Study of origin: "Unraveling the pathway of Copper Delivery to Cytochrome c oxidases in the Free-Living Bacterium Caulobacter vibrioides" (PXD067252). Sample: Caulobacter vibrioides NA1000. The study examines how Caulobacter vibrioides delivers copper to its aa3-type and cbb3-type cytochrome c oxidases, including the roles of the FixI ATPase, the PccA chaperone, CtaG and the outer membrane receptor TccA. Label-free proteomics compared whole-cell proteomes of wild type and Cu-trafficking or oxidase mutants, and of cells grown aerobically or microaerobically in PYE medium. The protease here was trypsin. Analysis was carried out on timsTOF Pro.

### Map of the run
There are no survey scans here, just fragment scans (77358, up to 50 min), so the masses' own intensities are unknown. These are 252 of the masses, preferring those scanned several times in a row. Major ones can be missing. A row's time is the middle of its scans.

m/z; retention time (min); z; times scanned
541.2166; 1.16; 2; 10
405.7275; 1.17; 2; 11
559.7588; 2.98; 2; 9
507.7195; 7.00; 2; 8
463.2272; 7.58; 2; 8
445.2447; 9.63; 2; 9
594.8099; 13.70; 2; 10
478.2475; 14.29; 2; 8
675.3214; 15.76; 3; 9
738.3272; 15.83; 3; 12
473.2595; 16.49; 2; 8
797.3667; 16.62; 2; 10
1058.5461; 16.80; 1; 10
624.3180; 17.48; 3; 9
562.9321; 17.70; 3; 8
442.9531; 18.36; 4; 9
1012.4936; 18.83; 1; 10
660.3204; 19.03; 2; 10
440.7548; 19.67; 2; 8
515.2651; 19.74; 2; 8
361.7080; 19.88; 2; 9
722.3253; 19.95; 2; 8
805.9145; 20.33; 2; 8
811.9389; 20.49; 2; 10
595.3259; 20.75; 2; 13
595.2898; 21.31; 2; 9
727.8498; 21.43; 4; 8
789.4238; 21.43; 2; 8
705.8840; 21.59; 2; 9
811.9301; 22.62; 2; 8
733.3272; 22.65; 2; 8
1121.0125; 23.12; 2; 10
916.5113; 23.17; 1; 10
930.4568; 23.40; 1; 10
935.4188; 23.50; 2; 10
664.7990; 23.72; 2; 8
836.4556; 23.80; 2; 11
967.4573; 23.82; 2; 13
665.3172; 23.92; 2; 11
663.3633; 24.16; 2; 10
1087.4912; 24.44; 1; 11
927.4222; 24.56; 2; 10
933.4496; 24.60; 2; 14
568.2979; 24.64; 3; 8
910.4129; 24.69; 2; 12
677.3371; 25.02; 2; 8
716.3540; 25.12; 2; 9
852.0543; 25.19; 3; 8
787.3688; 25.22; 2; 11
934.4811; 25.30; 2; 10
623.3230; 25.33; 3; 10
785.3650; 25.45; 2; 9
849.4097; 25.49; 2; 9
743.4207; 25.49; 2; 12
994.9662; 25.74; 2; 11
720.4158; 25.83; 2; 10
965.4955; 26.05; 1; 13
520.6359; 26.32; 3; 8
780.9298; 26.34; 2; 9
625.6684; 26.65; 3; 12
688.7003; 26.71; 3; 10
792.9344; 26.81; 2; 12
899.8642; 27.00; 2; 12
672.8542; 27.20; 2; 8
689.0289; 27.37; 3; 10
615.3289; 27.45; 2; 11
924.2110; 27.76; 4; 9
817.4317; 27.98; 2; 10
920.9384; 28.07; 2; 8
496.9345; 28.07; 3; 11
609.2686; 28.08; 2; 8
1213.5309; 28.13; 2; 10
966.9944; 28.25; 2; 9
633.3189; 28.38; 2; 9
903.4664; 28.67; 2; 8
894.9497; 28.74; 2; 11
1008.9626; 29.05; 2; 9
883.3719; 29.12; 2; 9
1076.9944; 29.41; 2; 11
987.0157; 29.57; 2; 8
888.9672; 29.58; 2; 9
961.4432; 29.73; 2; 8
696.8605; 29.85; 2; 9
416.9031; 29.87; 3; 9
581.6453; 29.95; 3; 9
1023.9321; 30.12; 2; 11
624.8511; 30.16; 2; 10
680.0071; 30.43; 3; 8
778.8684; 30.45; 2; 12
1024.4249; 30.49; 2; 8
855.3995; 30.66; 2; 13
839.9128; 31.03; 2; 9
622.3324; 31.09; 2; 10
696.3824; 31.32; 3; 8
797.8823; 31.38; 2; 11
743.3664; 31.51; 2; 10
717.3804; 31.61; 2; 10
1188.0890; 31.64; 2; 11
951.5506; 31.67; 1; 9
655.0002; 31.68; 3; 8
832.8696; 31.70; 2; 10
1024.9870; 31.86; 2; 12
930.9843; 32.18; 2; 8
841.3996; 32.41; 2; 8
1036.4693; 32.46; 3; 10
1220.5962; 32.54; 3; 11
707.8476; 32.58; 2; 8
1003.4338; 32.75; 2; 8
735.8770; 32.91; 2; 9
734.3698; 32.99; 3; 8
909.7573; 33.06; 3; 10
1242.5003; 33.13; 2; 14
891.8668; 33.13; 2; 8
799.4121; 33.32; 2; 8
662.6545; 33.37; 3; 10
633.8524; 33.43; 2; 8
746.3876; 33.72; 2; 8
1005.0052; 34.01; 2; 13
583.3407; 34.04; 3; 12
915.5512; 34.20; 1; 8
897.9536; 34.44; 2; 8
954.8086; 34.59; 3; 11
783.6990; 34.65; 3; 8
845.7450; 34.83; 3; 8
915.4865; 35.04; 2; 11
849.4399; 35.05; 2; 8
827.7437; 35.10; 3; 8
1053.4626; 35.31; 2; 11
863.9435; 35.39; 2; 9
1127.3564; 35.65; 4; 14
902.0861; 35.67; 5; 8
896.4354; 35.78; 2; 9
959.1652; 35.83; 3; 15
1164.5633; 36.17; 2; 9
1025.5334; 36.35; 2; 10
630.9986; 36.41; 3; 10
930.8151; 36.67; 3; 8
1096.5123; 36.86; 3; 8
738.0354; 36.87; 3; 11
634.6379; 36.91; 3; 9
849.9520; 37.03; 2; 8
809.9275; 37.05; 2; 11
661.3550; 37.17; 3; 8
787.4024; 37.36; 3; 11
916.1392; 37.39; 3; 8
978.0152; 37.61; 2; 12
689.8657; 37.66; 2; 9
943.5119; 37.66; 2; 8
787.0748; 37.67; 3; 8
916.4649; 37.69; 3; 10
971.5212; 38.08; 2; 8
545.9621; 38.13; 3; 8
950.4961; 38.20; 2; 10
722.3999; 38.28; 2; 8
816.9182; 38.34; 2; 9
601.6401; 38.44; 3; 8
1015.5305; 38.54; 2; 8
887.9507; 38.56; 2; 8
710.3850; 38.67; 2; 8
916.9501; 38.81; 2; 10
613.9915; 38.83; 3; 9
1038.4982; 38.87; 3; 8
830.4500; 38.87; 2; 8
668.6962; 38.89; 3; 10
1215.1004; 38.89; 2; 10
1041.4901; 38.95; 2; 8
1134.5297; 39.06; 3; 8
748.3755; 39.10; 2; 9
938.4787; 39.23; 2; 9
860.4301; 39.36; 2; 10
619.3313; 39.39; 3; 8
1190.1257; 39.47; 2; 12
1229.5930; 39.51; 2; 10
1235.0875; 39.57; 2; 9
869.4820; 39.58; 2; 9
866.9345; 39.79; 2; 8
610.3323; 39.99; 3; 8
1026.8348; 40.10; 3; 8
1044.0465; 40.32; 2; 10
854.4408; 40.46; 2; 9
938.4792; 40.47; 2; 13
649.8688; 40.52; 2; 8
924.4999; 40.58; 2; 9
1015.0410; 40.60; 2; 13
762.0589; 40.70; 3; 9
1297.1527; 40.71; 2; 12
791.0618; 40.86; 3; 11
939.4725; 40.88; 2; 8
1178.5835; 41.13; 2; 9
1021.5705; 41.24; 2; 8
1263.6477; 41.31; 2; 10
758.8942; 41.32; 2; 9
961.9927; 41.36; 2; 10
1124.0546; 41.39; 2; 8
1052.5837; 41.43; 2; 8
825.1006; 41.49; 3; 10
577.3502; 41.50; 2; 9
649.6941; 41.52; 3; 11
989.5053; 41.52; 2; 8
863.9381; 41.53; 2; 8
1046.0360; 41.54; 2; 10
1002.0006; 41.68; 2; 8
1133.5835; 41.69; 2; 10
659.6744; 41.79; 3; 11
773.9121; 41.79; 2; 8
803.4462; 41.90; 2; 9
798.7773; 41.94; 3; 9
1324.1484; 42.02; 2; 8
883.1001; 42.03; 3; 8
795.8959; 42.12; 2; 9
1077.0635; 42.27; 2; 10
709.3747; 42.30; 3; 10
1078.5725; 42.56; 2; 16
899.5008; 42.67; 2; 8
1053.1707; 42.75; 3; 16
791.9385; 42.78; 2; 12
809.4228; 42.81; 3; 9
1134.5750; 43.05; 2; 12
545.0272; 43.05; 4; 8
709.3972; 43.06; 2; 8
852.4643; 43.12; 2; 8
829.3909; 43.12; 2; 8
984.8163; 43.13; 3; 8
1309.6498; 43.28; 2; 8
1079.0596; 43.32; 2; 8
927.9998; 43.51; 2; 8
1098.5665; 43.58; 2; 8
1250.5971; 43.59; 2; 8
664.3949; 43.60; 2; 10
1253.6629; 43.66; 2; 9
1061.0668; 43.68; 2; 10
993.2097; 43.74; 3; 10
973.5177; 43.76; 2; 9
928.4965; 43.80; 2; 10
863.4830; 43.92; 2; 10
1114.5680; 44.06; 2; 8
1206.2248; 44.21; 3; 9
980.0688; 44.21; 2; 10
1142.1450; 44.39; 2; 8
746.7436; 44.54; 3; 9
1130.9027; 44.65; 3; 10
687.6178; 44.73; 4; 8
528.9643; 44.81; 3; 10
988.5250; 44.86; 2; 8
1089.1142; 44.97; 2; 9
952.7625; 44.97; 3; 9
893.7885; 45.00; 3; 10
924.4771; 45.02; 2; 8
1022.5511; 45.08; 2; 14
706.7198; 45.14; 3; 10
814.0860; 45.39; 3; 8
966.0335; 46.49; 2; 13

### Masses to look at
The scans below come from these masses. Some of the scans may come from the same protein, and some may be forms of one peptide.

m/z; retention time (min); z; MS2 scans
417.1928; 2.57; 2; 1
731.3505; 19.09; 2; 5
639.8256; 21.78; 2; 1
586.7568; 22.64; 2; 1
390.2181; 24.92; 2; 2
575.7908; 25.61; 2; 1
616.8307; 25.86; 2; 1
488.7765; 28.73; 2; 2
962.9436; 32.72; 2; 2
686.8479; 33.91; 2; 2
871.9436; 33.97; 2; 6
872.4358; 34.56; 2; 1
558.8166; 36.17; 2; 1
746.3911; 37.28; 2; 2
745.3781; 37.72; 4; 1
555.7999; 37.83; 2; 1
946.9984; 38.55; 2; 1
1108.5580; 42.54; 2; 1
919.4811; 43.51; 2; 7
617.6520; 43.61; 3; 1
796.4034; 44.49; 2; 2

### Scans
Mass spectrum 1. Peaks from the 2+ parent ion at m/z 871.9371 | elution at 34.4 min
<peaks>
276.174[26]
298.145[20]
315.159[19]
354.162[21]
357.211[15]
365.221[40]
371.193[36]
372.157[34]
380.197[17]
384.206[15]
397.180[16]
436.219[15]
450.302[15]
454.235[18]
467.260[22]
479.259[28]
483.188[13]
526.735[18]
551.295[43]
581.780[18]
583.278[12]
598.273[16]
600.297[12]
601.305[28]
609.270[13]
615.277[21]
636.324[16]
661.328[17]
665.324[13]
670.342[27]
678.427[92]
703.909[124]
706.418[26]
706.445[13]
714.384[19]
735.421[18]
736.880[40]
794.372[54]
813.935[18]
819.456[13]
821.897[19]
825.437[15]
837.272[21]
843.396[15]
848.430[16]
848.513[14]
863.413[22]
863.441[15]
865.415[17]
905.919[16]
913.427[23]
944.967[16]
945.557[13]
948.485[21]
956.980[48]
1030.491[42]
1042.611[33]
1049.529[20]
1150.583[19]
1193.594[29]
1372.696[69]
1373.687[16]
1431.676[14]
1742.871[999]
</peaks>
Matched peaks: y4 (479.259); y6 (665.324); y7 (794.372); y9 (1030.491); y11^2+ (636.324); y12 (1372.696); b4 (371.193); b6 (600.297); b11 (1193.594); b13^2+ (661.328); y2-18 (276.174); b5-18 (454.235); b6-17 (583.278); b14-18 (1431.676); precursor-17^2+ (863.413); precursor (1742.871)
Putative peptide: DGVVTQLHVEDAGQFK
Confidence in the match: 0.90

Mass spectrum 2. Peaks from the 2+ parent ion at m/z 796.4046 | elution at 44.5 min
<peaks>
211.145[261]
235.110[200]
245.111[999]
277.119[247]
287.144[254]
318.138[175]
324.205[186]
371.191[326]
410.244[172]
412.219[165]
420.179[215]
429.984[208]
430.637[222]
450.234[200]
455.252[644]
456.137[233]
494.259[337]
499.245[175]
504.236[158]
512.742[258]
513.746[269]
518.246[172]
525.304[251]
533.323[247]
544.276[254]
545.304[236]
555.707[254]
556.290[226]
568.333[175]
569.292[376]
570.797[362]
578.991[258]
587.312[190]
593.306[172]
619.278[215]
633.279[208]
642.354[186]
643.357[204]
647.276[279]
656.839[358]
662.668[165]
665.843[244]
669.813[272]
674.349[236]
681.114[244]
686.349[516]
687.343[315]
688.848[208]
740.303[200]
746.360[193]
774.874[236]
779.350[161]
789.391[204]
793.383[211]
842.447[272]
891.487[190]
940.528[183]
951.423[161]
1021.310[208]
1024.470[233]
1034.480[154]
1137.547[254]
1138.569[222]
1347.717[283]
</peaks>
Matched peaks: y2 (245.111); y4 (455.252); y5 (568.333); b2 (211.145); b9 (1024.470); b9^2+ (512.742); b10 (1137.547); b10^2+ (569.292); b12 (1347.717); b12^2+ (674.349)
Putative peptide: LPDLDHGEFIPLPE
Confidence in the match: 0.90

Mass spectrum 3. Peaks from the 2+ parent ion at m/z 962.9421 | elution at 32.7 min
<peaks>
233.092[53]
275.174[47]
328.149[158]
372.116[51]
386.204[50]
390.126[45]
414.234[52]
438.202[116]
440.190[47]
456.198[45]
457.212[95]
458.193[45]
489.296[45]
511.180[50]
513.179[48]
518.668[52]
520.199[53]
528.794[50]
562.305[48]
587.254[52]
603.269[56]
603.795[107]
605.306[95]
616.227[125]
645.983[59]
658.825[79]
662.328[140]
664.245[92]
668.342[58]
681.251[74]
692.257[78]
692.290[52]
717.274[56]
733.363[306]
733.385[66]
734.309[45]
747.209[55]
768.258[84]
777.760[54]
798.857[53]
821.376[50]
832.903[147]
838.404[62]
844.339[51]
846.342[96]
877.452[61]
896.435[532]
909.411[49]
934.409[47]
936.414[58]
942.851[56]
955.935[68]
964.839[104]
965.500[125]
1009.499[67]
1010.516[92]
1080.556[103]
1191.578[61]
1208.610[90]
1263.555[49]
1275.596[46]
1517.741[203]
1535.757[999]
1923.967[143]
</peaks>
Matched peaks: y2 (275.174); y5 (605.306); y6 (662.328); y7 (733.363); y8 (896.435); y9 (1009.499); y10 (1080.556); y11 (1208.610); y14 (1535.757); y15^2+ (832.903); b3 (390.126); b5 (616.227); b6 (717.274); b11 (1263.555); y11-17 (1191.578); y14-18 (1517.741); b3-18 (372.116); a2 (233.092); internal PET (328.149); internal TQAL (414.234)
Putative peptide: EMEPETQALYAGAC(+57.02)VQK
Confidence in the match: 0.99

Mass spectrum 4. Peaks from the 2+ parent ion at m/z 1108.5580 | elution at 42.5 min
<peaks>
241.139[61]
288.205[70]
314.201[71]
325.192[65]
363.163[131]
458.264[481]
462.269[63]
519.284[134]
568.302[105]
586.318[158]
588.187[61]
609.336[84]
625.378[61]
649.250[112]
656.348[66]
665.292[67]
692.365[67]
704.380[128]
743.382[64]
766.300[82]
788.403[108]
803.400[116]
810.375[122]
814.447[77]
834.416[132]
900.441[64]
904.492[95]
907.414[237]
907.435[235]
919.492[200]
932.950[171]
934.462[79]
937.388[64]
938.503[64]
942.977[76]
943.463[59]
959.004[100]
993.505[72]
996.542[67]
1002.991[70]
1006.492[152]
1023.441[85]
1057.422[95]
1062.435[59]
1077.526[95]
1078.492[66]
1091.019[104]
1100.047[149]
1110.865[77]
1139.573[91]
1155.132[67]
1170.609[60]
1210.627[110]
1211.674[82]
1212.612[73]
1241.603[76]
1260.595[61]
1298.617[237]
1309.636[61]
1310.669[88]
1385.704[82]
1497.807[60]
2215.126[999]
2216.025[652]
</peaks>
Matched peaks: y7 (810.375); y8 (907.435); y9 (1006.492); y10 (1077.526); b3 (363.163); b9 (919.492); b11 (1139.573); b12 (1210.627); b8-18 (788.403); precursor-17^2+ (1100.047)
Putative peptide: QYAALTSALGYAVPSTNAFDR
Confidence in the match: 0.90

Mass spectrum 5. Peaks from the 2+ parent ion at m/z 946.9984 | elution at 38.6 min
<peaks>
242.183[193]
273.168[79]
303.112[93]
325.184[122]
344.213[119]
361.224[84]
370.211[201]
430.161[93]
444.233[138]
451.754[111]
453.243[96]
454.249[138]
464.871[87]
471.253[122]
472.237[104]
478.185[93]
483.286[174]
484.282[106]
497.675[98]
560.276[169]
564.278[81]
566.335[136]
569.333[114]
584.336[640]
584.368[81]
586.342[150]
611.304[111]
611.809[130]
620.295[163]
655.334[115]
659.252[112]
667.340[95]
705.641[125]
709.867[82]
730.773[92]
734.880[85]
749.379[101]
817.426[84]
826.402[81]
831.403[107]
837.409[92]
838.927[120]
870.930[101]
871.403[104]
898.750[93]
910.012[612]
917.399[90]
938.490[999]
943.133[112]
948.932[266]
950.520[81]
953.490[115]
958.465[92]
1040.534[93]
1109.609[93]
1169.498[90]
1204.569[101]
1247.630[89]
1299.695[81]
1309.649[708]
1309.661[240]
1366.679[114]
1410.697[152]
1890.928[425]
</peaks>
Matched peaks: y5 (560.276); y11 (1309.649); y11^2+ (655.334); y12 (1410.697); b3 (370.211); b4 (483.286); b5 (584.336); y14-18^2+ (817.426); b5-18 (566.335); precursor-17^2+ (938.490); internal QQLT (471.253)
Putative peptide: LQQLTPTLQFYSSNPR
Confidence in the match: 0.90

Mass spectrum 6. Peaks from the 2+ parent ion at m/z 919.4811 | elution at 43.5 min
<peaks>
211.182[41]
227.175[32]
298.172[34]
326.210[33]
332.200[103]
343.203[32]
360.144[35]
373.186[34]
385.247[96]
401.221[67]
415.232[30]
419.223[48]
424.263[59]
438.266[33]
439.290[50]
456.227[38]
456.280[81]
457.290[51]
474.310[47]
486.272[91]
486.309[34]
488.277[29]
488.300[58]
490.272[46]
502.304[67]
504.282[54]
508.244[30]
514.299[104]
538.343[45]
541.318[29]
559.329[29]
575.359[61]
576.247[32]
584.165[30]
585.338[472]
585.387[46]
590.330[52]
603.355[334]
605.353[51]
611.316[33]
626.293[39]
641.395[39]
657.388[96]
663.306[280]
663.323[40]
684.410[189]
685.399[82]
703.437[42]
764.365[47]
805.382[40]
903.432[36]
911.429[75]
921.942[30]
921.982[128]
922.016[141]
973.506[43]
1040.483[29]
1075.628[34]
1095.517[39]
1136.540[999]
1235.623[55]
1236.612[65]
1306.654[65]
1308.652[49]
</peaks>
Matched peaks: y6 (663.306); y7 (764.365); y8 (911.429); y11 (1136.540); y12 (1235.623); y13 (1306.654); b4 (385.247); b6 (603.355); b5-18 (514.299); b6-18 (585.338); b7-18 (684.410); a6 (575.359); internal ALF (332.200)
Putative peptide: TVALFAVPGAFTPTC(+57.02)SAK
Confidence in the match: 0.90

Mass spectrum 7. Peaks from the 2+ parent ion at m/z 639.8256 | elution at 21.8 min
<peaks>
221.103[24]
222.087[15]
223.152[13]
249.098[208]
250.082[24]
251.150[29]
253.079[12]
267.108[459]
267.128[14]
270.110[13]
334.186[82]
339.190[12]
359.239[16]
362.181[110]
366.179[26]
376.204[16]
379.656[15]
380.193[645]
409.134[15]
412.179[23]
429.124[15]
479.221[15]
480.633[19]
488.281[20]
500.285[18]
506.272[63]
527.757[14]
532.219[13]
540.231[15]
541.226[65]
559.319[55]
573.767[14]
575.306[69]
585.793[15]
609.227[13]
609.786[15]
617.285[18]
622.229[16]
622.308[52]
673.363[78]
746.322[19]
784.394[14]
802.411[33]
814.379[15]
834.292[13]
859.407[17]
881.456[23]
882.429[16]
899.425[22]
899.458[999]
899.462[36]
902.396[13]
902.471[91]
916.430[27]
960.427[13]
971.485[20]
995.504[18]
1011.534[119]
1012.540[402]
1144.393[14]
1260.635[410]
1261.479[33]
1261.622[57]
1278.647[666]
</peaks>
Matched peaks: y3 (359.239); y4 (488.281); y5 (559.319); y6 (673.363); y7 (802.411); y8 (899.458); y9 (1012.540); y10^2+ (575.306); b2 (267.108); b3 (380.193); y7-18 (784.394); y8-18 (881.456); y8-17 (882.429); y9-17 (995.504); b2-18 (249.098); b3-18 (362.181); b8-18 (902.396); precursor (1278.647); internal HL (251.150); internal PENAE (541.226)
Putative peptide: EHLPENAEIAR
Confidence in the match: 0.99

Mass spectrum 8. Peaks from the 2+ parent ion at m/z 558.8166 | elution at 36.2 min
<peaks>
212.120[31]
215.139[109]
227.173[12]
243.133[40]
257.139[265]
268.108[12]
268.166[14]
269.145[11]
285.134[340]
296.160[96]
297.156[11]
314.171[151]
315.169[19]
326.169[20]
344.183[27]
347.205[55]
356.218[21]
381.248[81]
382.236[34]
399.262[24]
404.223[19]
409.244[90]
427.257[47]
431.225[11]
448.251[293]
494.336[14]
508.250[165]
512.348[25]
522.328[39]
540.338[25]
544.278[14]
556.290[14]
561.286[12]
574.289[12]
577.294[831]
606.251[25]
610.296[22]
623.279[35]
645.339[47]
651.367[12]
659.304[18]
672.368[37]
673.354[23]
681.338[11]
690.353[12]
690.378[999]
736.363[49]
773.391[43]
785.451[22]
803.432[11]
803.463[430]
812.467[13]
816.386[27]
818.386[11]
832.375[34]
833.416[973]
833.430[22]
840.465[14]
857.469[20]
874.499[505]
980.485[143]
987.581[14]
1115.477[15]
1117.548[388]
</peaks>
Matched peaks: y3 (347.205); y4 (448.251); y5 (577.294); y6 (690.378); y7 (803.463); y8 (874.499); y9 (987.581); b2 (243.133); b3 (314.171); b4 (427.257); b5 (540.338); y4-17 (431.225); y6-18 (672.368); y6-17 (673.354); y7-18 (785.451); y8-17 (857.469); b3-18 (296.160); b4-18 (409.244); b5-18 (522.328); b6-18 (651.367); a2 (215.139); a4 (399.262); internal LL (227.173); internal LET-18 (326.169); internal LET (344.183); internal LLE (356.218)
Putative peptide: ELALLETTAR
Confidence in the match: 0.99
Likely interfering peptide: HFPLDAFDR (2+, m/z 559.27): b2 (285.134); y4 (508.250); b5 (610.296); y5 (623.279); b6 (681.338); y6 (736.363); y7 (833.416); y8 (980.485)

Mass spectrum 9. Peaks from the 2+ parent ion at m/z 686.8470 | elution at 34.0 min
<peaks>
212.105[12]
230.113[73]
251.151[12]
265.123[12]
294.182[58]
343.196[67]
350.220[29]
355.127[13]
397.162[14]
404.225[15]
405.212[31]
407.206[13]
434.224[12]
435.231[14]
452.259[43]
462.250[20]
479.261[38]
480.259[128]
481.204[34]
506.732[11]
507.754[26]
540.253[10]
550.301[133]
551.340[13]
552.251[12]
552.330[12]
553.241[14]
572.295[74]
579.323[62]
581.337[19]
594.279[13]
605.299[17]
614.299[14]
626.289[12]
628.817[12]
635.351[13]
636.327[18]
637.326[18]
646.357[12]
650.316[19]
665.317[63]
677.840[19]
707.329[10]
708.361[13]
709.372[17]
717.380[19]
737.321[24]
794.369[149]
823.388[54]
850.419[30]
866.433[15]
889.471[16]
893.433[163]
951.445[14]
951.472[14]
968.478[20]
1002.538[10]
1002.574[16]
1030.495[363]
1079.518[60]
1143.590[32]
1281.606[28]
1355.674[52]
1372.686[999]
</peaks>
Compared with scan 1, this peptide measures about 370.18 Da lighter. Shared peaks include scan 1's y4, y6, y7, y9 and y11^2+. Moved by the same mass: that scan's b6 to 230.113 (b2 here).
Matched peaks: y2 (294.182); y4 (479.261); y5 (550.301); y6 (665.317); y7 (794.369); y8 (893.433); y9 (1030.495); y10 (1143.590); y10^2+ (572.295); y11^2+ (636.327); b2 (230.113); b3 (343.196); b4 (480.259); b5 (579.323); b6 (708.361); b7 (823.388); b9 (951.445); b10 (1079.518); b10^2+ (540.253); y3-17 (405.212); b2-18 (212.105); b4-18 (462.250); a4 (452.259); precursor-18^2+ (677.840); precursor (1372.686); internal LH (251.151); internal LHV (350.220); internal HVED (481.204)
Putative peptide: TQLHVEDAGQFK
Confidence in the match: 0.99

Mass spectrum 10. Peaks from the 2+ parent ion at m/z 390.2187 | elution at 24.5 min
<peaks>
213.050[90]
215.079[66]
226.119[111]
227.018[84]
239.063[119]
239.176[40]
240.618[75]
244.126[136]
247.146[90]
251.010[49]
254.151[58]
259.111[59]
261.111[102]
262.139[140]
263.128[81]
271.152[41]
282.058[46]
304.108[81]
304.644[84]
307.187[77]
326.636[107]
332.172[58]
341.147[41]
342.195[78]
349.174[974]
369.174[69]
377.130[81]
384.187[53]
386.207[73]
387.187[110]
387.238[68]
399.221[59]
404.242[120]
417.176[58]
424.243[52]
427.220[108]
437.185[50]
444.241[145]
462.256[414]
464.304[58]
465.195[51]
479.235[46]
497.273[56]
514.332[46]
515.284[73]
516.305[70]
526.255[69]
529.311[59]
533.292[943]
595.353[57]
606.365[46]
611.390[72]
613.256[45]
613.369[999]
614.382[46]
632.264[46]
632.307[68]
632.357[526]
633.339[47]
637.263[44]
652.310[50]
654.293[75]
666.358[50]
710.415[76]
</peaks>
Matched peaks: y2 (262.139); y3 (349.174); y4 (462.256); y5 (533.292); y6 (632.357); b2 (247.146); y2-18 (244.126); y4-18 (444.241); y5-18 (515.284); internal ALSD (387.187)
Putative peptide: FVALSDK
Confidence in the match: 0.99

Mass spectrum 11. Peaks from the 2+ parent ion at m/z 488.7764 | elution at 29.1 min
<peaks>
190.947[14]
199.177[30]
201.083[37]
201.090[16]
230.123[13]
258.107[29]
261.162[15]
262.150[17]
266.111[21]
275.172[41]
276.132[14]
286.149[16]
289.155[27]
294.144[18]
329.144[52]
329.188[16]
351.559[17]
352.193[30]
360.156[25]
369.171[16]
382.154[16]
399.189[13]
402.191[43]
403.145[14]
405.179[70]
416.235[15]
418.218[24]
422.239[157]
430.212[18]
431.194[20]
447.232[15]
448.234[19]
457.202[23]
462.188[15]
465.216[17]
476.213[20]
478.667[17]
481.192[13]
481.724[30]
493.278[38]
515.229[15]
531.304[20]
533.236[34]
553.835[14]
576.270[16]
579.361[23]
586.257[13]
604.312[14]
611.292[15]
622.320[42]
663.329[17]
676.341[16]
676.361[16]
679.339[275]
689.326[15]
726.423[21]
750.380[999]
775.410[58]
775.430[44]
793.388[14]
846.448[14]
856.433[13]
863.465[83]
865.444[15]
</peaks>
Matched peaks: y3 (275.172); y4 (422.239); y5 (493.278); y6 (622.320); y7 (679.339); y8 (750.380); y9 (863.465); y6-18 (604.312); internal AGE (258.107); internal AGEA (329.144); internal GEAF (405.179)
Putative peptide: LIAGEAFGAK
Confidence in the match: 0.99

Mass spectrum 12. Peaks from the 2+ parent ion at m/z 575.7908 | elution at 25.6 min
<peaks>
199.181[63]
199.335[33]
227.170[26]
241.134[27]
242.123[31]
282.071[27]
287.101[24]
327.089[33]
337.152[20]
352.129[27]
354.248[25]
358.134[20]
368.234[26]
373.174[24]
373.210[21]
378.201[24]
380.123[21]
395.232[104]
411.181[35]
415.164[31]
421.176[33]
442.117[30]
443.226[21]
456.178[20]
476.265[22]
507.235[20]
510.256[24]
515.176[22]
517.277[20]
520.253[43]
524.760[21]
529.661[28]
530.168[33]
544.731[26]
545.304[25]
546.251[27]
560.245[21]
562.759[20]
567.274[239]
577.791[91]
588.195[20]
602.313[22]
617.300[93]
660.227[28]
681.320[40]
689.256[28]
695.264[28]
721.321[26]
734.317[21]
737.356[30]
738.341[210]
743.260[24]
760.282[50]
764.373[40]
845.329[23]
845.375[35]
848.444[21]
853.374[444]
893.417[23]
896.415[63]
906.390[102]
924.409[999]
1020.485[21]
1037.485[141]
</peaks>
Matched peaks: y3 (395.232); y4 (510.256); y5 (567.274); y6 (681.320); y7 (738.341); y8 (853.374); y9 (924.409); y10 (1037.485); y3-17 (378.201); y7-17 (721.321); y9-18 (906.390); a2 (199.181); internal DGN (287.101); internal ADGN (358.134)
Putative peptide: LIADGNGDFTK
Confidence in the match: 0.99

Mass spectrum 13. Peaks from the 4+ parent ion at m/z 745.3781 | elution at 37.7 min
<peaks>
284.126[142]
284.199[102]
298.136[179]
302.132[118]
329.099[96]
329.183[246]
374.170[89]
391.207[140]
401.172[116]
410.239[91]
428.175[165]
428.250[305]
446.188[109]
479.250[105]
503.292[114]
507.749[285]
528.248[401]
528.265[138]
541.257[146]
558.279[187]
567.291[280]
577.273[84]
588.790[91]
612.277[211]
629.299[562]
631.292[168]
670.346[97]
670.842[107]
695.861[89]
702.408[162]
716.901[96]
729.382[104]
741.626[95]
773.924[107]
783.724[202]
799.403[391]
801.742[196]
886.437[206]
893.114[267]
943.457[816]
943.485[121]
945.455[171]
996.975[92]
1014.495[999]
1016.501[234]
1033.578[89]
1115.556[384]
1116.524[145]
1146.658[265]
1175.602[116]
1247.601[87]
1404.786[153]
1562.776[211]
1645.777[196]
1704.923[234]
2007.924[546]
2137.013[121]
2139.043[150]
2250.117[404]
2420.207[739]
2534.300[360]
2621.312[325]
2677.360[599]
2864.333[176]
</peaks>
Matched peaks: y4 (528.248); y5 (629.299); y7 (799.403); y8 (886.437); y9 (943.457); y10 (1014.495); y10^2+ (507.749); y11 (1115.556); y11^2+ (558.279); y15 (1645.777); y19 (2137.013); y20 (2250.117); y21^3+ (783.724); y22 (2420.207); y25 (2677.360); y25^3+ (893.114); b3 (302.132); b5 (446.188); b8 (729.382); b14^2+ (716.901); b15^2+ (773.924); b23^2+ (1175.602); y3-17 (374.170); y5-17 (612.277); y7-18^2+ (391.207); b3-18 (284.126); b5-18 (428.175); b6-18 (541.257); internal LAV (284.199); internal GSLA (329.183); internal PHEVN (577.273)
Putative peptide: DSVGSLAVIKPHEVNWMTAGSGITHSER
Confidence in the match: 0.99

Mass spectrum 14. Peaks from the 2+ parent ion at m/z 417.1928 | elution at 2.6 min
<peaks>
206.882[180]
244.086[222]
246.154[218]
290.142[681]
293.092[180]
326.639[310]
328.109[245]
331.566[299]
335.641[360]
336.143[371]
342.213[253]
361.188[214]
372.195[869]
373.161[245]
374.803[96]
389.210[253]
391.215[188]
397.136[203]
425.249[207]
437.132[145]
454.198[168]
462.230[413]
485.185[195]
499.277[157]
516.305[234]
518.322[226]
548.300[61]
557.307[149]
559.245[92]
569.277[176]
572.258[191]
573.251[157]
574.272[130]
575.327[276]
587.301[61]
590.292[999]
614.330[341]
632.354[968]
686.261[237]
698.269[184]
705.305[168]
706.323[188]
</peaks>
Matched peaks: y2 (246.154); y3 (361.188); y4 (462.230); y5 (590.292); y6 (705.305); y5-17 (573.251)
Putative peptide: GADQTDAR
Confidence in the match: 0.99

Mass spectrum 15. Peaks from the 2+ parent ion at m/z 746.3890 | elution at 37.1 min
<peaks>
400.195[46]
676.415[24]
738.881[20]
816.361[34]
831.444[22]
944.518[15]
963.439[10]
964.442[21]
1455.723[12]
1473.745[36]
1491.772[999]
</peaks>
Matched peaks: y6 (676.415); b3 (400.195); b7 (816.361); b8 (963.439); precursor (1491.772)
Putative peptide: RQDFGPDFVALAR
Confidence in the match: 0.90

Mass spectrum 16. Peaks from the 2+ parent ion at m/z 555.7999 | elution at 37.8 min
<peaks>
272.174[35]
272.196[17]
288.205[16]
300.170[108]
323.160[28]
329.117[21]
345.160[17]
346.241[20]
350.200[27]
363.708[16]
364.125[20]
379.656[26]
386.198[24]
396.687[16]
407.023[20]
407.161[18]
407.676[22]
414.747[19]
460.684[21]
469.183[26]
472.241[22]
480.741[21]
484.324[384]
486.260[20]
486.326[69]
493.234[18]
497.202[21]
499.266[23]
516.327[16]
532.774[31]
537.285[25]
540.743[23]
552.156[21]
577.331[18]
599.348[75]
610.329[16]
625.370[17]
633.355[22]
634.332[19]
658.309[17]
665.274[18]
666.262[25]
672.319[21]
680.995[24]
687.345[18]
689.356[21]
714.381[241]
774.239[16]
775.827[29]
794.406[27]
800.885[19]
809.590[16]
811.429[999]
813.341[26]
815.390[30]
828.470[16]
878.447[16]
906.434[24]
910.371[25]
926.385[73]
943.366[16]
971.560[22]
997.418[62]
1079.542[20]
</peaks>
Matched peaks: y2 (288.205); y4 (484.324); y5 (599.348); y6 (714.381); y7 (811.429); y8^2+ (499.266); b2 (300.170); y7-17 (794.406); a2 (272.174)
Putative peptide: LWPDDPVLR
Confidence in the match: 0.99

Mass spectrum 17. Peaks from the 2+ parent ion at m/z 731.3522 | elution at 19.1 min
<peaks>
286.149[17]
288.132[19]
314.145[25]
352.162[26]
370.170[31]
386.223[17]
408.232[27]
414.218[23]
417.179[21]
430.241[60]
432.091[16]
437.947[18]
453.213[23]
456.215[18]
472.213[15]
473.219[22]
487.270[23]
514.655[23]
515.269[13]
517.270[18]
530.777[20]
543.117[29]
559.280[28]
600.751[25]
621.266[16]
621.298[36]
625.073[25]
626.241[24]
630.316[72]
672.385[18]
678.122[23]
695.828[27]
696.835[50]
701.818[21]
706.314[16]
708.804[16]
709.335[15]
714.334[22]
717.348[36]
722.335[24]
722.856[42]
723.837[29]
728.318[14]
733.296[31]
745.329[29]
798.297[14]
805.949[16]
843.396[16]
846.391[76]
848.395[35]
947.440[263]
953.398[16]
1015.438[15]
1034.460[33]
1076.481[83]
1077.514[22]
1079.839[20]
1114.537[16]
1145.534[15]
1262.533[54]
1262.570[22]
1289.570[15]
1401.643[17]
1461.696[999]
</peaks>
Matched peaks: y4 (430.241); y5 (559.280); y6 (630.316); y8 (846.391); y9 (947.440); y10 (1076.481); y11 (1262.570); y12^2+ (695.828); b3 (386.223); b4 (515.269); b6 (717.348); y7-17 (728.318); b9-17 (1015.438); precursor-18^2+ (722.335); precursor (1461.696)
Putative peptide: AKWETTDAEPGTR
Confidence in the match: 0.99

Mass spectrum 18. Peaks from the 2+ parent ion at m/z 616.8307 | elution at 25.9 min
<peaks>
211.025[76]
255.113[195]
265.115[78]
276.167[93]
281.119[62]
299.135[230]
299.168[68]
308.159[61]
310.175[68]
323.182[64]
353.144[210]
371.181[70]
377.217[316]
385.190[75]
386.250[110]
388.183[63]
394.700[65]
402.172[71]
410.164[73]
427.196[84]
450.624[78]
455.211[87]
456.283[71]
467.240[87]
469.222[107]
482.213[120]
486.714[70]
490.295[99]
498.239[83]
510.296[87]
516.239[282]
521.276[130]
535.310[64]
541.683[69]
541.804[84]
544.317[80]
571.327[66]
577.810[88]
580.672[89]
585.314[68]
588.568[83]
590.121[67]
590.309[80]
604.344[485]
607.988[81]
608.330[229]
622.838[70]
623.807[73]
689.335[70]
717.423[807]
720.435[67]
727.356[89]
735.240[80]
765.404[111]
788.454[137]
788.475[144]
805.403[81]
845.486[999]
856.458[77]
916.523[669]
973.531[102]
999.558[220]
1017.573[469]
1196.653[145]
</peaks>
Matched peaks: y2 (276.167); y3 (377.217); y4 (490.295); y5 (604.344); y6 (717.423); y7 (788.454); y8 (845.486); y9 (916.523); y10 (1017.573); b4 (388.183); b6 (516.239); b9 (856.458); y10-18 (999.558); b3-18 (299.135); b5-18 (427.196); b6-18 (498.239); precursor-17^2+ (608.330)
Putative peptide: NTTAGAINITTR
Confidence in the match: 0.99

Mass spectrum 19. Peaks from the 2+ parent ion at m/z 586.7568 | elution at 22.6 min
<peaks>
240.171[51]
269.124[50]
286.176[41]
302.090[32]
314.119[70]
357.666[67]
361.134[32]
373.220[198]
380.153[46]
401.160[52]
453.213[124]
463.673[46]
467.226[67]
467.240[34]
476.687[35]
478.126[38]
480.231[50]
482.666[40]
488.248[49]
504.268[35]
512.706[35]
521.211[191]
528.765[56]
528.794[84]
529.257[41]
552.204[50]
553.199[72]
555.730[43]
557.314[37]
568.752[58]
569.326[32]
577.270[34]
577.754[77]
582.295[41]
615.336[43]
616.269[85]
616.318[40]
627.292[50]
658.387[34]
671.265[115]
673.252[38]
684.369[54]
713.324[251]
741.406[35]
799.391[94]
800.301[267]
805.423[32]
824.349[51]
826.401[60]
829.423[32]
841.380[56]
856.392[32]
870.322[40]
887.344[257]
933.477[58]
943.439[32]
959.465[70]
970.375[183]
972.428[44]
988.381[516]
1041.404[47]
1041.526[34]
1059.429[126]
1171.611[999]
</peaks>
Matched peaks: y3 (453.213); y4 (616.269); y5 (713.324); y6 (841.380); y7 (972.428); y6-17 (824.349); b3-18 (314.119); precursor-18^2+ (577.754)
Putative peptide: EAMQPYYDR
Confidence in the match: 0.90

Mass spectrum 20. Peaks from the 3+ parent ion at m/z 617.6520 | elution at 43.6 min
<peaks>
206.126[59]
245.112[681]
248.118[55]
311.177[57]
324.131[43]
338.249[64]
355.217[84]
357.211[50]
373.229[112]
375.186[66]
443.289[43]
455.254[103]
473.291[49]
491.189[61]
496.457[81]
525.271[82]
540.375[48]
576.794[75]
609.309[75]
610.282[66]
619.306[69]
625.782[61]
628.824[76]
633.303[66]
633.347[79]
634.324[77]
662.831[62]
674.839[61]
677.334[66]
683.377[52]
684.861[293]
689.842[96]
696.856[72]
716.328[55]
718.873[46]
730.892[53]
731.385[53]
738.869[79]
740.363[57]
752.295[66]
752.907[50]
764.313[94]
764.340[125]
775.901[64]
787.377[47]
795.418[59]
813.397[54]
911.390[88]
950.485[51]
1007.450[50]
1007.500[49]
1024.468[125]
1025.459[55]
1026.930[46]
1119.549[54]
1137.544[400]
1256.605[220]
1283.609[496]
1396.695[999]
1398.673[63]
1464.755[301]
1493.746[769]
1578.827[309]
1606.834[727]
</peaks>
Relative to scan 2, this peptide measures about 259.14 Da heavier. The peaks in common include that scan's y2 and y4. Moved by the same mass: that scan's b9 to 1283.609 (b11 here), b10 to 1396.695 (b12 here), b12 to 1606.834 (b14 here).
Matched peaks: y2 (245.112); y4 (455.254); b3 (373.229); b8 (950.485); b9 (1007.500); b11 (1283.609); b12 (1396.695); b13 (1493.746); b14 (1606.834); b3-18 (355.217); b7-18 (795.418); b11-18^2+ (633.303); b12-18^2+ (689.842); b13-17^2+ (738.869); internal HGE (324.131)
Putative peptide: MKLPDLDHGEFIPLPE
Confidence in the match: 0.90

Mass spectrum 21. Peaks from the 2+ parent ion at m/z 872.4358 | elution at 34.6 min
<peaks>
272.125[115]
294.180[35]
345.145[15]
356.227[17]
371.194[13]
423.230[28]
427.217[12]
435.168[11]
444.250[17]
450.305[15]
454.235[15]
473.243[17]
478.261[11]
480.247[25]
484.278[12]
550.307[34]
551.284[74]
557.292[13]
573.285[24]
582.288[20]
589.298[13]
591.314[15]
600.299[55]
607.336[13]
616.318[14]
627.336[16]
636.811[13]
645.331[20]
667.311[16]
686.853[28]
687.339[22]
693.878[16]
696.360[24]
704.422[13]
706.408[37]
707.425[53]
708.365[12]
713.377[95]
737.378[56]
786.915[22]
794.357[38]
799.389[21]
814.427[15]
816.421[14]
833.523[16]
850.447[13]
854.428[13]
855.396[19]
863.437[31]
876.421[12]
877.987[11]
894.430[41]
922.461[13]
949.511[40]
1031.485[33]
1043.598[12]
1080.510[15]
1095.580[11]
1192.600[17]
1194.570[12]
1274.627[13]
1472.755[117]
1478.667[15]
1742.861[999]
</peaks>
Against scan 1, the neutral mass is about 1.00 Da heavier. Recurring here: that scan's b4 and b6. Shifted by that mass, divided by the ion's charge: scan 1's y4 to 480.247, y9 to 1031.485, y11^2+ to 636.811.
Matched peaks: y2 (294.180); y3 (423.230); y4 (480.247); y5 (551.284); y8 (894.430); y9 (1031.485); y11^2+ (636.811); y12^2+ (687.339); y13 (1472.755); b3 (272.125); b4 (371.194); b6 (600.299); b7 (713.377); b8 (850.447); b9 (949.511); b15^2+ (799.389); y8-18 (876.421); b5-18 (454.235); b6-18 (582.288); b7-17 (696.360); precursor-18^2+ (863.437)
Putative peptide: DGVVTQLHVEDAGQ(+0.98)FK
Confidence in the match: 0.98

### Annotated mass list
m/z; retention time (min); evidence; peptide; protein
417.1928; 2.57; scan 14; GADQTDAR; sufD
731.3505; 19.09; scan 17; AKWETTDAEPGTR; lovK
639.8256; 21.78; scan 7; EHLPENAEIAR; Uncharacterized protein (A0A0H3C938)
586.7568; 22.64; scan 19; EAMQPYYDR; BetA-family choline dehydrogenase (A0A0H3C784)
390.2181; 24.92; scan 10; FVALSDK; sufD
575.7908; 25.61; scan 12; LIADGNGDFTK; Glutathione-dependent peroxiredoxin (A0A0H3CD91)
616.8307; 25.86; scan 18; NTTAGAINITTR; TonB-dependent receptor (A0A0H3C662)
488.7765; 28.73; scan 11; LIAGEAFGAK; CC_3178
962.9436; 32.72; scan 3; EMEPETQALYAGAC(+57.02)VQK; BetA-family choline dehydrogenase (A0A0H3C784)
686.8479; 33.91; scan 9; TQLHVEDAGQFK; Glutathione-dependent peroxiredoxin (A0A0H3CD91)
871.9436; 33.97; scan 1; DGVVTQLHVEDAGQFK; Glutathione-dependent peroxiredoxin (A0A0H3CD91)
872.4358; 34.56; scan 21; DGVVTQLHVEDAGQ(+0.98)FK; Glutathione-dependent peroxiredoxin (A0A0H3CD91)
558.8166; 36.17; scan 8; ELALLETTAR; Uncharacterized protein (A0A0H3C938)
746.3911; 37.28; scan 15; RQDFGPDFVALAR; Uncharacterized protein (A0A0H3C938)
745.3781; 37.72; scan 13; DSVGSLAVIKPHEVNWMTAGSGITHSER; CC_3178
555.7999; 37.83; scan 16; LWPDDPVLR; Glutathione S-transferase (A0A0H3CA44)
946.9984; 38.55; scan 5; LQQLTPTLQFYSSNPR; TonB-dependent receptor (A0A0H3C662)
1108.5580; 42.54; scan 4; QYAALTSALGYAVPSTNAFDR; TonB-dependent receptor (A0A0H3C662)
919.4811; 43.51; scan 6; TVALFAVPGAFTPTC(+57.02)SAK; Glutathione-dependent peroxiredoxin (A0A0H3CD91)
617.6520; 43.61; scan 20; MKLPDLDHGEFIPLPE; CC_3178
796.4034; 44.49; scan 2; LPDLDHGEFIPLPE; CC_3178

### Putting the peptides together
- Scans 1, 6, 9, 12 and 21: 4 peptides of Glutathione-dependent peroxiredoxin (CCNA_03505, A0A0H3CD91). These scans cover residues 35-52, 98-108 and 134-149 of its 160 residues.
- Scans 2, 11, 13 and 20: 4 peptides of Pirin-like protein CC_3178 (CC_3178, P58114). These scans cover residues 77-104, 156-165 and 273-288 of its 288 residues.
- Scans 3 and 19: 2 peptides of BetA-family choline dehydrogenase (CCNA_01710, A0A0H3C784). These scans cover residues 51-67 and 123-131 of its 509 residues.
- Scans 4, 5 and 18: 3 peptides of TonB-dependent receptor (CCNA_00185, A0A0H3C662). These scans cover residues 113-128, 191-202 and 313-333 of its 841 residues.
- Scans 7, 8 and 15: 3 peptides of Uncharacterized protein (CCNA_01929, A0A0H3C938). These scans cover residues 38-58 and 83-95 of its 134 residues.
- Scans 10 and 14: 2 peptides of FeS assembly protein SufD (sufD, A0A0H3C7S9). These scans cover residues 81-87 and 242-249 of its 342 residues.